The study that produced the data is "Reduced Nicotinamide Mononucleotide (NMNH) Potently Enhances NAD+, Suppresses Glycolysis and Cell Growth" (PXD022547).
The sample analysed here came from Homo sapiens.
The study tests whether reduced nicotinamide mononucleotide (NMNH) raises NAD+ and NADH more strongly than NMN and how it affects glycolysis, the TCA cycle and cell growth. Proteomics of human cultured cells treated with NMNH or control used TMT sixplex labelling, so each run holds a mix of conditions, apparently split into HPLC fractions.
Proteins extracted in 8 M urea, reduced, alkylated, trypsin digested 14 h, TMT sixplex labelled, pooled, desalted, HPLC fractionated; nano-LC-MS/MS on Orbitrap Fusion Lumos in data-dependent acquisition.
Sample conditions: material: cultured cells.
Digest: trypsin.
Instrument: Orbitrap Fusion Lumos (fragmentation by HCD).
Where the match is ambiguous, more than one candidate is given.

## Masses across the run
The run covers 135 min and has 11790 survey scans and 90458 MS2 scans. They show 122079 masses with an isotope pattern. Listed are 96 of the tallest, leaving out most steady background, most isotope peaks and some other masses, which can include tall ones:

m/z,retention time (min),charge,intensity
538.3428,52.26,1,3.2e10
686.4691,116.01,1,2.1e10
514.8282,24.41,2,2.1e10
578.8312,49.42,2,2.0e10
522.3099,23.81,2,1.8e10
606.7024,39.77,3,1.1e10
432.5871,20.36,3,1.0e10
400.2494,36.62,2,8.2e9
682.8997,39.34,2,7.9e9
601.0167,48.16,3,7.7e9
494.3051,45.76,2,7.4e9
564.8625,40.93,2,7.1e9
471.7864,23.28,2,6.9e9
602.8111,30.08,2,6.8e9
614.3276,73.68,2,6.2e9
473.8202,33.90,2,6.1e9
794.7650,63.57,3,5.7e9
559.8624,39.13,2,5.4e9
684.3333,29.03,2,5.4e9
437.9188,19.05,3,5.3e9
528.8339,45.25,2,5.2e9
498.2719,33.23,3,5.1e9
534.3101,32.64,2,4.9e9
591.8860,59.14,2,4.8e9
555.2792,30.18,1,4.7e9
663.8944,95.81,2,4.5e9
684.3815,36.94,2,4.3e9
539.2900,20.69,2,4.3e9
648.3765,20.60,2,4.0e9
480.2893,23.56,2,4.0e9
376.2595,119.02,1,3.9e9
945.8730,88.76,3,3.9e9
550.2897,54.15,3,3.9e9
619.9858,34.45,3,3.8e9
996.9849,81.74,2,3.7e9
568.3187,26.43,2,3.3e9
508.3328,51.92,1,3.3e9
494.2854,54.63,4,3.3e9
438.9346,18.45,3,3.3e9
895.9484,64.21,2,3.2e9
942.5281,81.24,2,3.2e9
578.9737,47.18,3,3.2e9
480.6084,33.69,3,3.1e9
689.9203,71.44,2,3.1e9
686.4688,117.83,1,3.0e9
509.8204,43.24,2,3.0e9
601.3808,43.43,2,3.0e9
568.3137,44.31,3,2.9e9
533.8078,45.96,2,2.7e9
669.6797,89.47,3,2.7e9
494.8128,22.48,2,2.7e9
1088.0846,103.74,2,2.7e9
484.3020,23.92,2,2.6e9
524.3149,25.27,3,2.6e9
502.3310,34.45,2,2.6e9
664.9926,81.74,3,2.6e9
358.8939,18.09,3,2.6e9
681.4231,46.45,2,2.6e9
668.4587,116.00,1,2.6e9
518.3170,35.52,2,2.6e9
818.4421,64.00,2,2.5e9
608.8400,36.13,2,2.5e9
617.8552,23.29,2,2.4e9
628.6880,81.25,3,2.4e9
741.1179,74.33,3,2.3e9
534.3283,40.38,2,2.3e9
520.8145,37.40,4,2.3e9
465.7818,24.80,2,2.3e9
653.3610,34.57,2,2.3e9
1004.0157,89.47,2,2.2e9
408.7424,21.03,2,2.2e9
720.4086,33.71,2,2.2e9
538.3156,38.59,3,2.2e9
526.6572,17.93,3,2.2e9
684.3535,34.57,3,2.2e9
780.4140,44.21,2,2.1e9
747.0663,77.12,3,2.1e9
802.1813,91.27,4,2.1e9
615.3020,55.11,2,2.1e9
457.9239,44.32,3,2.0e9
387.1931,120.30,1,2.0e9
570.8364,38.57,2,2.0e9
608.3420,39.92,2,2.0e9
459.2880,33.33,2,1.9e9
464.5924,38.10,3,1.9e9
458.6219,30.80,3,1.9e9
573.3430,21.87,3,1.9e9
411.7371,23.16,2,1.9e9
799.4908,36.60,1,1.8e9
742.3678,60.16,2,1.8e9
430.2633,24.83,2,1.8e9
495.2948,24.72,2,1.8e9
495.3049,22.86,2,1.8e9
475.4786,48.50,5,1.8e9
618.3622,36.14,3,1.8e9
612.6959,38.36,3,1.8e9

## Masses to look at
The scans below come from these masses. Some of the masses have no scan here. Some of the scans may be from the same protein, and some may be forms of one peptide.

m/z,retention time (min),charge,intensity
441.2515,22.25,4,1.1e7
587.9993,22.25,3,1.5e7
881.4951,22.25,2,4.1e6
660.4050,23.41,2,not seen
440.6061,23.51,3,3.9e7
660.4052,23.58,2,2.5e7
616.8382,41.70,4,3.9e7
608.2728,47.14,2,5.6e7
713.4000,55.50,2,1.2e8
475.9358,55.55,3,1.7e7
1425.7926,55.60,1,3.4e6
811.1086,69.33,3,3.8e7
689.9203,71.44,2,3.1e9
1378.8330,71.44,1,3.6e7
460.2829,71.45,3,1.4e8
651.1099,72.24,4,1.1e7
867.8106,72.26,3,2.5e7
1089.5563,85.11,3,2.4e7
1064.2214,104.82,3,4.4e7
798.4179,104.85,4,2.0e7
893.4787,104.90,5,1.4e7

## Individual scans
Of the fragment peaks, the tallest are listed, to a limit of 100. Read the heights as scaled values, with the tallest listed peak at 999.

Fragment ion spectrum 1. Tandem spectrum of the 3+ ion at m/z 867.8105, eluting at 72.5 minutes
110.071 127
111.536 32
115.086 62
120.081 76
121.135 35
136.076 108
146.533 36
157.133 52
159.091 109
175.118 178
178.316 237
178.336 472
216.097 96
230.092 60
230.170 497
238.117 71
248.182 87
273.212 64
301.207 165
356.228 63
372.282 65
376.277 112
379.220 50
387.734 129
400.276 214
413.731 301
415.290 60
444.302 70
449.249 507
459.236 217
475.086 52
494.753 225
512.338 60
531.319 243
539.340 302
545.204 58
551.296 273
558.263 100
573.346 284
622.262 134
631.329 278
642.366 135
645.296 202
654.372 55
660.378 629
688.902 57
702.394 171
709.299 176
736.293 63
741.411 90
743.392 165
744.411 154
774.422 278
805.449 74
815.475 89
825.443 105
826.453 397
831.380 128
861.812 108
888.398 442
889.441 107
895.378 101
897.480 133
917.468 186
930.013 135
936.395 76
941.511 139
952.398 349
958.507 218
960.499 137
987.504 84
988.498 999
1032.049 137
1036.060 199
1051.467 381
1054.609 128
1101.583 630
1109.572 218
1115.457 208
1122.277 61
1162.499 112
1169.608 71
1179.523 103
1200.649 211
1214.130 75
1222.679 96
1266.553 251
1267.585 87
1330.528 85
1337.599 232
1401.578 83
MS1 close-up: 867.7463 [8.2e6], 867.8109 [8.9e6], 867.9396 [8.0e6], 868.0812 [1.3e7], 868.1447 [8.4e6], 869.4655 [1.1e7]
Sequence: [TMT6plex]-AVMPDGQFK[TMT6plex]DISLSDYK[TMT6plex]
Estimated confidence: 99%
Alternatives: nothing close
Marked peaks: y1 = 376.277; y2 = 539.340; y3 = 654.372; y4 = 741.411; y6 = 941.511; y7 = 1054.609; y8 = 1169.608; y12++ = 930.013; y14++ = 1036.060; y15++ = 1101.583; b1 = 301.207; b2 = 400.276; b3 = 531.319; b5 = 743.392; b10++ = 774.422; b15++ = 1032.049; a1 = 273.212; a2 = 372.282; parent-H2O+++ = 861.812; F immonium = 120.081; Y immonium = 136.076; tag ion = 230.170

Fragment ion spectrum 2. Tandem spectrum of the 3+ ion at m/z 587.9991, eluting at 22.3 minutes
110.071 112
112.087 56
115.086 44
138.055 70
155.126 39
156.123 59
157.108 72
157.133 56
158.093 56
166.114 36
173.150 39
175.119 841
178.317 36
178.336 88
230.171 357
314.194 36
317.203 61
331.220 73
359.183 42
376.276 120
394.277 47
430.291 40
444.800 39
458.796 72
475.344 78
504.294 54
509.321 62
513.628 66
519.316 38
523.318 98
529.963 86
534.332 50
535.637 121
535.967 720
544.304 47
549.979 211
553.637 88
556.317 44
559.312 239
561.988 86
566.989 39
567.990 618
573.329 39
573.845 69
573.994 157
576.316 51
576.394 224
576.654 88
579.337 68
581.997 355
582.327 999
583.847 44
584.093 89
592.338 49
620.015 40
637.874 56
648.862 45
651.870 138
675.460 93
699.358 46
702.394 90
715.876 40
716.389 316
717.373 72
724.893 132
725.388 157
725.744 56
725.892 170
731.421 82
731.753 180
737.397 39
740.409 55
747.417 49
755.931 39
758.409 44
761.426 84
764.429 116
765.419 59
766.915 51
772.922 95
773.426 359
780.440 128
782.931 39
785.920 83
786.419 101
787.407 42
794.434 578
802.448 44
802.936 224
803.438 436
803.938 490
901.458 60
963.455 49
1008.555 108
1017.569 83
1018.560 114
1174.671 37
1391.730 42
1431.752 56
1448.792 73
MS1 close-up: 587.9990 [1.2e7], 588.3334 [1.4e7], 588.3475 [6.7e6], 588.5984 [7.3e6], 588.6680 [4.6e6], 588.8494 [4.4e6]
Sequence: [TMT6plex]-SLK[TMT6plex]EEEQERR
Estimated confidence: 99%
Alternatives: nothing close
Marked peaks: y1 = 175.119; y2 = 331.220; y2++ = 166.114; y5 = 717.373; y5++ = 359.183; b1 = 317.203; b2 = 430.291; b3++ = 394.277; b4++ = 458.796; b5++ = 523.318; b6 = 1174.671; b7++ = 651.870; b8++ = 716.389; b9++ = 794.434; y1-H2O = 157.108; y1-NH3 = 158.093; y2-NH3 = 314.194; y5-H2O = 699.358; b9-NH3++ = 785.920; parent-H2O+++ = 581.997; parent-NH3+++ = 582.327; R-NH3 immonium = 112.087; tag ion = 230.171; b9-NH3++ M+1 = 786.419

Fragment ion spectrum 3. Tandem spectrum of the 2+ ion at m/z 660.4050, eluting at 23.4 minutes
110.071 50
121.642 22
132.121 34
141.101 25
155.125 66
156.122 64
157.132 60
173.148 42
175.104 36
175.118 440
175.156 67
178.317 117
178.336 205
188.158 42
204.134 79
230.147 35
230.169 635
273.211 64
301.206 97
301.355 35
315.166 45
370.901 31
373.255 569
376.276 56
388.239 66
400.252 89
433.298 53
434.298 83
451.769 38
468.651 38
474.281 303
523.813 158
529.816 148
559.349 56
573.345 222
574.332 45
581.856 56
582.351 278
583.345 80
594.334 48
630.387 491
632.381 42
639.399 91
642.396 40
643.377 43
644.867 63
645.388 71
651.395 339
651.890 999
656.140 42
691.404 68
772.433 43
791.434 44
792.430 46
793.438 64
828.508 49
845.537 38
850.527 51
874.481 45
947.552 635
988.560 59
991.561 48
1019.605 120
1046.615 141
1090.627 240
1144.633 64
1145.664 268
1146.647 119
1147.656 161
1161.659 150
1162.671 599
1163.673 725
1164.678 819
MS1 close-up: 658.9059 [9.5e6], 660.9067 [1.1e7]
Sequence: [TMT6plex]-ASSK[TMT6plex]DVVR
Estimated confidence: 90%
Alternatives: nothing close
Marked peaks: y1 = 175.118; y3 = 373.255; y5 = 845.537; y7 = 1019.605; b1 = 301.206; b2 = 388.239; b5 = 947.552; b5++ = 474.281; b6 = 1046.615; b6++ = 523.813; b7++ = 573.345; y5-NH3 = 828.508; a1 = 273.211; parent-H2O++ = 651.395; parent-NH3++ = 651.890; tag ion = 230.169

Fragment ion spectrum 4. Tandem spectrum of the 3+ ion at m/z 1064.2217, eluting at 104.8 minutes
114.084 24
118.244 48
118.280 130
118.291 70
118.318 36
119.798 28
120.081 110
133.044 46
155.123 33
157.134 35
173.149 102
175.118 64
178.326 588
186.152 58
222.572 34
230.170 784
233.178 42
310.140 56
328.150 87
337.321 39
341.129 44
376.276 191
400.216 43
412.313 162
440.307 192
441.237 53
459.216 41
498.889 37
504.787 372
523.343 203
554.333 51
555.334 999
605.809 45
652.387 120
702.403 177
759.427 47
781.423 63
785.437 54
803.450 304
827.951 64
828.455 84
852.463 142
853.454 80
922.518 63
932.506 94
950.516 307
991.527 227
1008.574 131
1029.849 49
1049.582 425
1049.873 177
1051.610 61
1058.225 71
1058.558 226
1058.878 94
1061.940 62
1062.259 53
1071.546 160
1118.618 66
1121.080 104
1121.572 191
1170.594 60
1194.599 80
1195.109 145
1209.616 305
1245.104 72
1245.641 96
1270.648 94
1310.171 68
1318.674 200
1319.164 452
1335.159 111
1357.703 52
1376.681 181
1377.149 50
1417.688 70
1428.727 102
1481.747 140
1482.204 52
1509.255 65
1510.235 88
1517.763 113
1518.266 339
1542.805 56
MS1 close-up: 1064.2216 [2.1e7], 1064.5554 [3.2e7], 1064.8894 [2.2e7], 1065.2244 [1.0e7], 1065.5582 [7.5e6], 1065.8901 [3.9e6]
Sequence: [TMT6plex]-PLDFTFVC[Carbamidomethyl]PTEIIAFSDRAEEFK[TMT6plex]
Estimated confidence: 99%
Alternatives: nothing close
Marked peaks: y1 = 376.276; y2 = 523.343; y3 = 652.387; y4 = 781.423; y5 = 852.463; y6 = 1008.574; y6++ = 504.787; y8++ = 605.809; y9 = 1357.703; y10 = 1428.727; y12++ = 827.951; y15++ = 991.527; y16++ = 1071.546; y17++ = 1121.080; y18++ = 1194.599; y20++ = 1318.674; b2 = 440.307; b3 = 555.334; b4 = 702.403; b5 = 803.450; b6 = 950.516; b7 = 1049.582; b8 = 1209.616; y20-NH3++ = 1310.171; b5-H2O = 785.437; b6-H2O = 932.506; a2 = 412.313; a6 = 922.518; parent-H2O+++ = 1058.225; parent-NH3+++ = 1058.558; int(PTE-H2O) = 310.140; int(PTE) = 328.150; int(PTEI) = 441.237; F immonium = 120.081; C(cam) immonium = 133.044; tag ion = 230.170; y12++ M+1 = 828.455; y17++ M+1 = 1121.572; y18++ M+1 = 1195.109; y20++ M+1 = 1319.164

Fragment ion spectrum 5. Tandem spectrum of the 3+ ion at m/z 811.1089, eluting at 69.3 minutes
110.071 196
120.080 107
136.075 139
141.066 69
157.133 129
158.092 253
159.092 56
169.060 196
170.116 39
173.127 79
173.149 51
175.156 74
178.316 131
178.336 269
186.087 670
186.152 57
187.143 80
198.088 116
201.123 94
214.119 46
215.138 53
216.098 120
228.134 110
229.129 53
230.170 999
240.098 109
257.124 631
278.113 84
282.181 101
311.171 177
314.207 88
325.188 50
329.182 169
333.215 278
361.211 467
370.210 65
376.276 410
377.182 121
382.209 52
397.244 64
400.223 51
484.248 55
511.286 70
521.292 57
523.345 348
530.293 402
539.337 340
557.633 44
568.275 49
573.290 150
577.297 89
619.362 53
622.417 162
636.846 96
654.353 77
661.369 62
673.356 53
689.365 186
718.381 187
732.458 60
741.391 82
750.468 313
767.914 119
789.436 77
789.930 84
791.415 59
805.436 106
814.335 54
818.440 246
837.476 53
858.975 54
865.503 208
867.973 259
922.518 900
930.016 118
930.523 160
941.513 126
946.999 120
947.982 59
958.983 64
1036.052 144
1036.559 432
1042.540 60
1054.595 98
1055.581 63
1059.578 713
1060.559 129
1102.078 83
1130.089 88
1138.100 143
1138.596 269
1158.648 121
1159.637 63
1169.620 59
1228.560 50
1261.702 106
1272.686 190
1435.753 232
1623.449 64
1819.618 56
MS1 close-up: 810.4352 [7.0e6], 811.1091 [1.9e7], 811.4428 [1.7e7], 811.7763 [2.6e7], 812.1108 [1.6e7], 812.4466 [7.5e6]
Against scan 1, this peptide measures about 170.10 Da lighter. Shared peaks include that scan's y1, y2, y6, y7, y8, y12++ and y14++. Moved by the same mass, divided by the ion's charge: that scan's b3 to 361.211 (b1 here), b5 to 573.290 (b3 here), b10++ to 689.365 (b8++ here), b15++ to 946.999 (b13++ here).
Sequence: [TMT6plex]-MPDGQFK[TMT6plex]DISLSDYK[TMT6plex]
Estimated confidence: 99%
Alternatives: nothing close
Marked peaks: y1 = 376.276; y2 = 539.337; y3 = 654.353; y4 = 741.391; y6 = 941.513; y7 = 1054.595; y8 = 1169.620; y10++ = 837.476; y12++ = 930.016; y14++ = 1036.052; b1 = 361.211; b3 = 573.290; b8++ = 689.365; b13++ = 946.999; a1 = 333.215; parent-NH3+++ = 805.436; F immonium = 120.080; Y immonium = 136.075; tag ion = 230.170; y12++ M+1 = 930.523

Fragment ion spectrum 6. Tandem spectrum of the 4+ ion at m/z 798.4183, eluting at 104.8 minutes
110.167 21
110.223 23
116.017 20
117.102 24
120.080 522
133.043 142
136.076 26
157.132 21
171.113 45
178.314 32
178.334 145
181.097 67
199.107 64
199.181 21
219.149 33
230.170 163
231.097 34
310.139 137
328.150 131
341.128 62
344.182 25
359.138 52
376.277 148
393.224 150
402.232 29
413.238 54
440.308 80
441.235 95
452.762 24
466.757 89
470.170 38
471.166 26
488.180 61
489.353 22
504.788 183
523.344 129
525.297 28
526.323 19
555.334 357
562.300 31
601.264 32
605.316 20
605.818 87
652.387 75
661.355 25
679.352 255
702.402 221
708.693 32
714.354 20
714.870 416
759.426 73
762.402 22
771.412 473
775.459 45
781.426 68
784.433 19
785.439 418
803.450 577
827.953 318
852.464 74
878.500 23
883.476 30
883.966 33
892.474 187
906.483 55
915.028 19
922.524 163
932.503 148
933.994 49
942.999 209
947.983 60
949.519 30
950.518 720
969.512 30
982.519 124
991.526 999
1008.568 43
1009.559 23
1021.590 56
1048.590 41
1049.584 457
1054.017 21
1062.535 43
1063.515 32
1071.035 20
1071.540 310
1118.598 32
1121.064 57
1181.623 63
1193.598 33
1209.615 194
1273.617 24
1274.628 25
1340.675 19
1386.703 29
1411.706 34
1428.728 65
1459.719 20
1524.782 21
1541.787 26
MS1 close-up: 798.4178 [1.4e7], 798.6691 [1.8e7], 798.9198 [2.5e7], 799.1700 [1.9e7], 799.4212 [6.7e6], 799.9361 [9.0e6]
Same neutral mass as scan 4, in a different charge state and at about the same time. The peaks in common include scan 4's y6, y6++, y8++, y10, y12++, y15++, y16++ and y17++.
Sequence: [TMT6plex]-PLDFTFVC[Carbamidomethyl]PTEIIAFSDRAEEFK[TMT6plex]
Estimated confidence: 99%
Alternatives: nothing close
Marked peaks: y1 = 376.277; y2 = 523.344; y3 = 652.387; y4 = 781.426; y5 = 852.464; y6 = 1008.568; y6++ = 504.788; y7++ = 562.300; y8++ = 605.818; y9++ = 679.352; y10 = 1428.728; y10++ = 714.870; y11++ = 771.412; y12++ = 827.953; y13++ = 892.474; y14++ = 942.999; y15++ = 991.526; y15+++ = 661.355; y16++ = 1071.540; y17++ = 1121.064; b2 = 440.308; b3 = 555.334; b4 = 702.402; b5 = 803.450; b6 = 950.518; b7 = 1049.584; b8 = 1209.615; y8-NH3 = 1193.598; y9-NH3 = 1340.675; y10-NH3 = 1411.706; y11-NH3 = 1524.782; y11-H2O++ = 762.402; y13-H2O++ = 883.476; y13-NH3++ = 883.966; y14-H2O++ = 933.994; y15-H2O++ = 982.519; y16-H2O++ = 1062.535; b5-H2O = 785.439; b6-H2O = 932.503; a5 = 775.459; a6 = 922.524; a7 = 1021.590; a8 = 1181.623; int(PT-CO) = 171.113; int(PT-H2O) = 181.097; int(PT) = 199.107; int(TE) = 231.097; int(PTE-H2O) = 310.139; int(PTE) = 328.150; int(C[Carbamidomethyl]PT-H2O) = 341.128; int(TEI) = 344.182; int(C[Carbamidomethyl]PT) = 359.138; int(PTEI) = 441.235; int(C[Carbamidomethyl]PTE) = 488.180; F immonium = 120.080; C(cam) immonium = 133.043; tag ion = 230.170

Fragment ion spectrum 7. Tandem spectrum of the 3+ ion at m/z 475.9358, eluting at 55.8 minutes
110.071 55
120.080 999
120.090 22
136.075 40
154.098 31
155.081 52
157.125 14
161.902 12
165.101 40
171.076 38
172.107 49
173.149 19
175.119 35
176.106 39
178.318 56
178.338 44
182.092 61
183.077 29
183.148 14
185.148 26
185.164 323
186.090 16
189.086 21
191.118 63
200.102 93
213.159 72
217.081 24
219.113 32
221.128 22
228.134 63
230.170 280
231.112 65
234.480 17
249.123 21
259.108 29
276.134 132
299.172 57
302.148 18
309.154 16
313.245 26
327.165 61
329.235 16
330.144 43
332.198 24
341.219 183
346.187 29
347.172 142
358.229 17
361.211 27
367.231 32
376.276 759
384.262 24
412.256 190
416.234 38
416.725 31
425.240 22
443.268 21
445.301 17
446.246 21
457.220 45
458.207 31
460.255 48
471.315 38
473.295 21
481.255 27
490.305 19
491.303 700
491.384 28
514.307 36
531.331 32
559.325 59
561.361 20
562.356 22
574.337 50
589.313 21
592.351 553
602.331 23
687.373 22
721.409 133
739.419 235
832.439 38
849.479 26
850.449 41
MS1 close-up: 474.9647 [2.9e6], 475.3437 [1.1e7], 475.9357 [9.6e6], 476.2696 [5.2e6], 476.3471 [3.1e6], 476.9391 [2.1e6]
Sequence: LVQAFQFTDK[TMT6plex]
Estimated confidence: 99%
Alternatives: nothing close
Marked peaks: y1 = 376.276; y2 = 491.303; y3 = 592.351; y4 = 739.419; b2 = 213.159; b3 = 341.219; b4 = 412.256; b5 = 559.325; y2-H2O = 473.295; y3-H2O = 574.337; y4-H2O = 721.409; y4-H2O++ = 361.211; y5-NH3 = 850.449; y5-H2O++ = 425.240; a2 = 185.164; a4 = 384.262; a5 = 531.331; int(QA-CO) = 172.107; int(TD-CO) = 189.086; int(AF-CO) = 191.118; int(QA) = 200.102; int(TD) = 217.081; int(AF) = 219.113; int(FT-CO) = 221.128; int(VQ) = 228.134; int(FT-H2O) = 231.112; int(FT) = 249.123; int(FQ) = 276.134; int(VQA) = 299.172; int(QAF) = 347.172; F immonium = 120.080; tag ion = 230.170

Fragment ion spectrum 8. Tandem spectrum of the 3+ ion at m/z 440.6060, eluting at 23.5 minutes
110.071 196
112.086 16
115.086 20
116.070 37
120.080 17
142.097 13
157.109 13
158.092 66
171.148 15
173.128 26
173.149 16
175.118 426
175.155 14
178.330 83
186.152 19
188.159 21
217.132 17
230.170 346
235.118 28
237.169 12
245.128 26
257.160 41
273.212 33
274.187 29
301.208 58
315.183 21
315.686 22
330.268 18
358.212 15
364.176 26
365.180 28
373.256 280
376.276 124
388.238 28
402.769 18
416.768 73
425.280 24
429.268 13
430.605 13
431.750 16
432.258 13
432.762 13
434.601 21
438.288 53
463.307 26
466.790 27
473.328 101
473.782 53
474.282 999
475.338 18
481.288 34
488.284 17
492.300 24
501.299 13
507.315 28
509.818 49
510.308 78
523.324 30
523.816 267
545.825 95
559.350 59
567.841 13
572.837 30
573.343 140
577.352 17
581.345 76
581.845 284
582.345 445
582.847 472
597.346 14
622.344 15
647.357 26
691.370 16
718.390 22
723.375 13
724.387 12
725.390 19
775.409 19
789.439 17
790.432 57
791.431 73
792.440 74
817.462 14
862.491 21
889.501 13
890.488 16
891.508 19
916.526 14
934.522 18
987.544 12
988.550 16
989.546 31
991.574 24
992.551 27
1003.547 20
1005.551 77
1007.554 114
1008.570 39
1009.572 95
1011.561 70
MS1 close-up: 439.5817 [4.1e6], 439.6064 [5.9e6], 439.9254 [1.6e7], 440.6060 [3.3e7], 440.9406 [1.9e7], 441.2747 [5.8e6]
The same neutral mass as scan 3, in a different charge state and at about the same time. Recurring here: that scan's b1, b2, b5++, b6++, y1 and y3.
Sequence: [TMT6plex]-ASSK[TMT6plex]DVVR
Estimated confidence: 99%
Alternatives: nothing close
Marked peaks: y1 = 175.118; y2 = 274.187; y3 = 373.256; y4 = 488.284; y6++ = 466.790; y7++ = 510.308; b1 = 301.208; b2 = 388.238; b4++ = 416.768; b5++ = 474.282; b6++ = 523.816; y1-H2O = 157.109; y1-NH3 = 158.092; y2-NH3 = 257.160; y7-H2O++ = 501.299; a1 = 273.212; parent-H2O+++ = 434.601; int(SSK[TMT6plex]D) = 647.357; R-NH3 immonium = 112.086; tag ion = 230.170

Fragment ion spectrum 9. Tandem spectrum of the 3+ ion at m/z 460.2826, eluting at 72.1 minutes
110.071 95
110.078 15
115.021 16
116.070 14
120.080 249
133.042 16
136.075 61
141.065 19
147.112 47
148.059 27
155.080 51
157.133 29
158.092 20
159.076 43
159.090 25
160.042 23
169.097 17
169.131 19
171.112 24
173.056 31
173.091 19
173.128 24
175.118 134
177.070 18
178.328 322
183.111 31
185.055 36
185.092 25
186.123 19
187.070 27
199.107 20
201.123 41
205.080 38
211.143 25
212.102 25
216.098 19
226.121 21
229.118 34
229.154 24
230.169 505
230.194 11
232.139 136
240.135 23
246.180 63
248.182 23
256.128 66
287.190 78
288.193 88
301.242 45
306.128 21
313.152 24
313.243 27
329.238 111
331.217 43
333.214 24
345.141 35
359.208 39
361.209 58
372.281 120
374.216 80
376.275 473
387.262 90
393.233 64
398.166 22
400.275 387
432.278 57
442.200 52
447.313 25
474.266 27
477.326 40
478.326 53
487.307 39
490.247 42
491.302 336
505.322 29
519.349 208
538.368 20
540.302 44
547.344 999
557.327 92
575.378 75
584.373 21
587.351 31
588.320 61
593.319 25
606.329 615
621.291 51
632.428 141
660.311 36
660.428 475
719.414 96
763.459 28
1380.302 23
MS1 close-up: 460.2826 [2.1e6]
Sequence: [TMT6plex]-GLFIIDDK[TMT6plex]
Estimated confidence: 99%
Alternatives: nothing close
Marked peaks: y1 = 376.275; y2 = 491.302; y3 = 606.329; y4 = 719.414; b1 = 287.190; b2 = 400.275; b3 = 547.344; b4 = 660.428; y3-H2O = 588.320; a2 = 372.281; a3 = 519.349; a4 = 632.428; int(ID-CO) = 201.123; int(ID) = 229.118; F immonium = 120.080; tag ion = 230.169

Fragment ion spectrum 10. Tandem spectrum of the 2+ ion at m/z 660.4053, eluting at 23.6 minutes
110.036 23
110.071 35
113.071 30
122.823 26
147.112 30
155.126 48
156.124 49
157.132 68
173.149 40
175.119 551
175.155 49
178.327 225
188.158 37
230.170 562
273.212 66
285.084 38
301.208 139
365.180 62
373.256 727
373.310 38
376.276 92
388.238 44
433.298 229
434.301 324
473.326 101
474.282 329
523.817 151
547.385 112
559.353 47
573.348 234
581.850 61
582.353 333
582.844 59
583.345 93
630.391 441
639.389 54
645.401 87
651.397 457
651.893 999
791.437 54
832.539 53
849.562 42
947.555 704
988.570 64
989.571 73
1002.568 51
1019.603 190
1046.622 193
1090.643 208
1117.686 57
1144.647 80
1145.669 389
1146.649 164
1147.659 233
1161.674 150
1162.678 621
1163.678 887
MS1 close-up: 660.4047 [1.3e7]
The same neutral mass as scan 8, at another charge and at about the same time. Recurring here: scan 8's b1, b2, b5++, b6++, y1 and y3.
Sequence: [TMT6plex]-ASSK[TMT6plex]DVVR
Estimated confidence: 95%
Alternatives: nothing close
Marked peaks: y1 = 175.119; y3 = 373.256; y7 = 1019.603; b1 = 301.208; b2 = 388.238; b4 = 832.539; b5 = 947.555; b5++ = 474.282; b6 = 1046.622; b6++ = 523.817; b7++ = 573.348; y7-NH3 = 1002.568; a1 = 273.212; parent-H2O++ = 651.397; parent-NH3++ = 651.893; tag ion = 230.170

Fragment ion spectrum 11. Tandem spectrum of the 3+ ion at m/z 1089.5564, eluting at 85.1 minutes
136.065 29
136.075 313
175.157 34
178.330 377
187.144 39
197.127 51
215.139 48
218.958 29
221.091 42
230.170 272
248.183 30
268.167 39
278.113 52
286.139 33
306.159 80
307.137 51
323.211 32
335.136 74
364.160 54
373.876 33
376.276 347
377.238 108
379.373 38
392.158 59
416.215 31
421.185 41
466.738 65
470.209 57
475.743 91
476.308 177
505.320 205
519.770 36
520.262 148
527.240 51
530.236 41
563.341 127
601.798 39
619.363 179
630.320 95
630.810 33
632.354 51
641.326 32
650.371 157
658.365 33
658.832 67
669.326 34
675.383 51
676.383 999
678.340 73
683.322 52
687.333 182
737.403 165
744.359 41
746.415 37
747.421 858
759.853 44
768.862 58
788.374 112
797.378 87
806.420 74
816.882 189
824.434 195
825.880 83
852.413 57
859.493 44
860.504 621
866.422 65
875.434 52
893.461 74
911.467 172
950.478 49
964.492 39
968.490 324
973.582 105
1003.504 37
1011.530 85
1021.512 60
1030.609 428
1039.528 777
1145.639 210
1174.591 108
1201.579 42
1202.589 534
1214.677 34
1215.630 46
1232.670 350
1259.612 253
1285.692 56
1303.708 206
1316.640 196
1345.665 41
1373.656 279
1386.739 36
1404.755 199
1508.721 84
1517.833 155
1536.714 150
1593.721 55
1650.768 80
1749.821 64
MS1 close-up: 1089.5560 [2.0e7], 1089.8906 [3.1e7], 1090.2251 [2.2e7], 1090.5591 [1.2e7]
Sequence: [TMT6plex]-FVSSSSSGAYGGGYGGVLTASDGLLAGNEK[TMT6plex]
Estimated confidence: 99%
Alternatives: nothing close
Marked peaks: y1 = 376.276; y2 = 505.320; y3 = 619.363; y4 = 676.383; y5 = 747.421; y6 = 860.504; y7 = 973.582; y8 = 1030.609; y9 = 1145.639; y10 = 1232.670; y11 = 1303.708; y12 = 1404.755; y13 = 1517.833; b1 = 377.238; b2 = 476.308; b3 = 563.341; b4 = 650.371; b5 = 737.403; b6 = 824.434; b7 = 911.467; b8 = 968.490; b9 = 1039.528; b10 = 1202.589; b11 = 1259.612; b12 = 1316.640; b13 = 1373.656; b14 = 1536.714; b16 = 1650.768; b17 = 1749.821; y11-H2O = 1285.692; y12-H2O = 1386.739; b6-H2O = 806.420; b7-H2O = 893.461; b8-H2O = 950.478; b9-H2O = 1021.512; a9 = 1011.530; a10 = 1174.591; a13 = 1345.665; a14 = 1508.721; int(LT-CO) = 187.144; int(LT-H2O) = 197.127; int(LT) = 215.139; int(YG) = 221.091; int(YGG) = 278.113; int(DGL) = 286.139; int(YGGG) = 335.136; Y immonium = 136.075; tag ion = 230.170

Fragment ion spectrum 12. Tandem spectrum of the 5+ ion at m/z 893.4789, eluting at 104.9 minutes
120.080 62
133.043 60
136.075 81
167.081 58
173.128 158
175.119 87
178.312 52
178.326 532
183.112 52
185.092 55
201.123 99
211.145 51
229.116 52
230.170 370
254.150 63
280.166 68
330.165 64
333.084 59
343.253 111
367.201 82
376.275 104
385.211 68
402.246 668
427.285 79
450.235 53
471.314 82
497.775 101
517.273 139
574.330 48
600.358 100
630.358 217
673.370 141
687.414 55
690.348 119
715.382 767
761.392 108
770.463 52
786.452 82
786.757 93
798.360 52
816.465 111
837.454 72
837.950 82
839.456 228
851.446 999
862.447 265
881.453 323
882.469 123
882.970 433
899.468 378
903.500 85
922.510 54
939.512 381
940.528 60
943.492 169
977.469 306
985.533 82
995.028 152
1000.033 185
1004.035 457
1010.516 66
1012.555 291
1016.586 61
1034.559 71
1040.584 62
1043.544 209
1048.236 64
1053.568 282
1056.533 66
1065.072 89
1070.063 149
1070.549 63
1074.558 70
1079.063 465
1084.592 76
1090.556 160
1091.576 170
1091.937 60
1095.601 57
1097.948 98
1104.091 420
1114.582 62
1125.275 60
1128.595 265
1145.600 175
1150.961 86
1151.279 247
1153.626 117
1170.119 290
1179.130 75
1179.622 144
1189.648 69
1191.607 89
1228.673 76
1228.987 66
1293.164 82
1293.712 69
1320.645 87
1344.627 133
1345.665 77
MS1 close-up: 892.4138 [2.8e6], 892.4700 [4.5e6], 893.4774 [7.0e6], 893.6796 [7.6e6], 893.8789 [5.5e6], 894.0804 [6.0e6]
Sequence: [TMT6plex]-IQEDPSLC[Carbamidomethyl]GDK[TMT6plex]PSISAVTVELSK[TMT6plex]ETLDTMLDGLGR picked at isotope +1
Estimated confidence: 99%
Alternatives: nothing close
Marked peaks: y1 = 175.119; y4 = 402.246; y5 = 517.273; y6 = 630.358; y7 = 761.392; y8 = 862.447; y9 = 977.469; y10 = 1090.556; y11 = 1191.607; y12 = 1320.645; y13++ = 839.456; y14++ = 882.970; y15++ = 939.512; y16++ = 1004.035; y17++ = 1053.568; y18++ = 1104.091; y19++ = 1153.626; y28+++ = 1150.961; b1 = 343.253; b2 = 471.314; b3 = 600.358; b4 = 715.382; b6 = 899.468; b7 = 1012.555; b10 = 1344.627; b11++ = 851.446; b13++ = 943.492; b14++ = 1000.033; b15++ = 1043.544; b16++ = 1079.063; b17++ = 1128.595; b18++ = 1179.130; b19++ = 1228.673; b20++ = 1293.164; b23+++ = 1048.236; y16-H2O++ = 995.028; b6-H2O = 881.453; b16-H2O++ = 1070.063; b16-NH3++ = 1070.549; b18-H2O++ = 1170.119; int(PS-H2O) = 167.081; int(SL-CO) = 173.128; int(SL-H2O) = 183.112; int(PS) = 185.092; int(SL) = 201.123; int(VE) = 229.116; int(TVE) = 330.165; int(C[Carbamidomethyl]GD) = 333.084; int(PSIS) = 385.211; int(C[Carbamidomethyl]GDK[TMT6plex]) = 690.348; C(cam) immonium = 133.043; tag ion = 230.170; b18++ M+1 = 1179.622

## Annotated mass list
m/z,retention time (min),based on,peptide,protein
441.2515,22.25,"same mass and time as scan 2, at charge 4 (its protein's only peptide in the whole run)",[TMT6plex]-SLK[TMT6plex]EEEQERR,GPATCH11 (rests on one peptide)
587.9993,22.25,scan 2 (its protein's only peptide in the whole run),[TMT6plex]-SLK[TMT6plex]EEEQERR,GPATCH11 (rests on one peptide)
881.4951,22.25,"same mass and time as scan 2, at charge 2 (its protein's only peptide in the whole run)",[TMT6plex]-SLK[TMT6plex]EEEQERR,GPATCH11 (rests on one peptide)
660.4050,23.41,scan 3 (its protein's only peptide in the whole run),[TMT6plex]-ASSK[TMT6plex]DVVR,COMMD9 (rests on one peptide)
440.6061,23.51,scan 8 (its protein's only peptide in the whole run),[TMT6plex]-ASSK[TMT6plex]DVVR,COMMD9 (rests on one peptide)
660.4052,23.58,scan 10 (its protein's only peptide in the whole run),[TMT6plex]-ASSK[TMT6plex]DVVR,COMMD9 (rests on one peptide)
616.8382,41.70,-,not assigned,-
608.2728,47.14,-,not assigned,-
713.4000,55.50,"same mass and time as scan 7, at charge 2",LVQAFQFTDK[TMT6plex],PRDX1
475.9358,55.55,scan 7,LVQAFQFTDK[TMT6plex],PRDX1
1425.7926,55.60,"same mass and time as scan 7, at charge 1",LVQAFQFTDK[TMT6plex],PRDX1
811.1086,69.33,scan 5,[TMT6plex]-MPDGQFK[TMT6plex]DISLSDYK[TMT6plex],PRDX1
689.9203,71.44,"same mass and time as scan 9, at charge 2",[TMT6plex]-GLFIIDDK[TMT6plex],PRDX1 (or a close relative)
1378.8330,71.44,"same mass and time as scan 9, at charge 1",[TMT6plex]-GLFIIDDK[TMT6plex],PRDX1 (or a close relative)
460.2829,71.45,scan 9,[TMT6plex]-GLFIIDDK[TMT6plex],PRDX1 (or a close relative)
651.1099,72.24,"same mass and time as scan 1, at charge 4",[TMT6plex]-AVMPDGQFK[TMT6plex]DISLSDYK[TMT6plex],PRDX1
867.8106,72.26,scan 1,[TMT6plex]-AVMPDGQFK[TMT6plex]DISLSDYK[TMT6plex],PRDX1
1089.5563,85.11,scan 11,[TMT6plex]-FVSSSSSGAYGGGYGGVLTASDGLLAGNEK[TMT6plex],KRT19 (or a close relative)
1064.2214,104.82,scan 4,[TMT6plex]-PLDFTFVC[Carbamidomethyl]PTEIIAFSDRAEEFK[TMT6plex],PRDX1
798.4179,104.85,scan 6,[TMT6plex]-PLDFTFVC[Carbamidomethyl]PTEIIAFSDRAEEFK[TMT6plex],PRDX1
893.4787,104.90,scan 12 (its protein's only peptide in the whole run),[TMT6plex]-IQEDPSLC[Carbamidomethyl]GDK[TMT6plex]PSISAVTVELSK[TMT6plex]ETLDTMLDGLGR picked at isotope +1,COMMD9 (rests on one peptide)

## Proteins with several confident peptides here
- Scans 1, 4, 5, 6, 7 and 9: 5 peptides of Peroxiredoxin-1 (PRDX1, Q06830). These scans cover residues 19-35, 45-67, 129-136 and 159-168 of its 199 residues. 1 of the peptides could also come from a close relative.
- Scans 3, 8, 10 and 12: 2 peptides of COMM domain-containing protein 9 (COMMD9, Q9P000). These scans cover residues 18-25 and 153-187 of its 198 residues.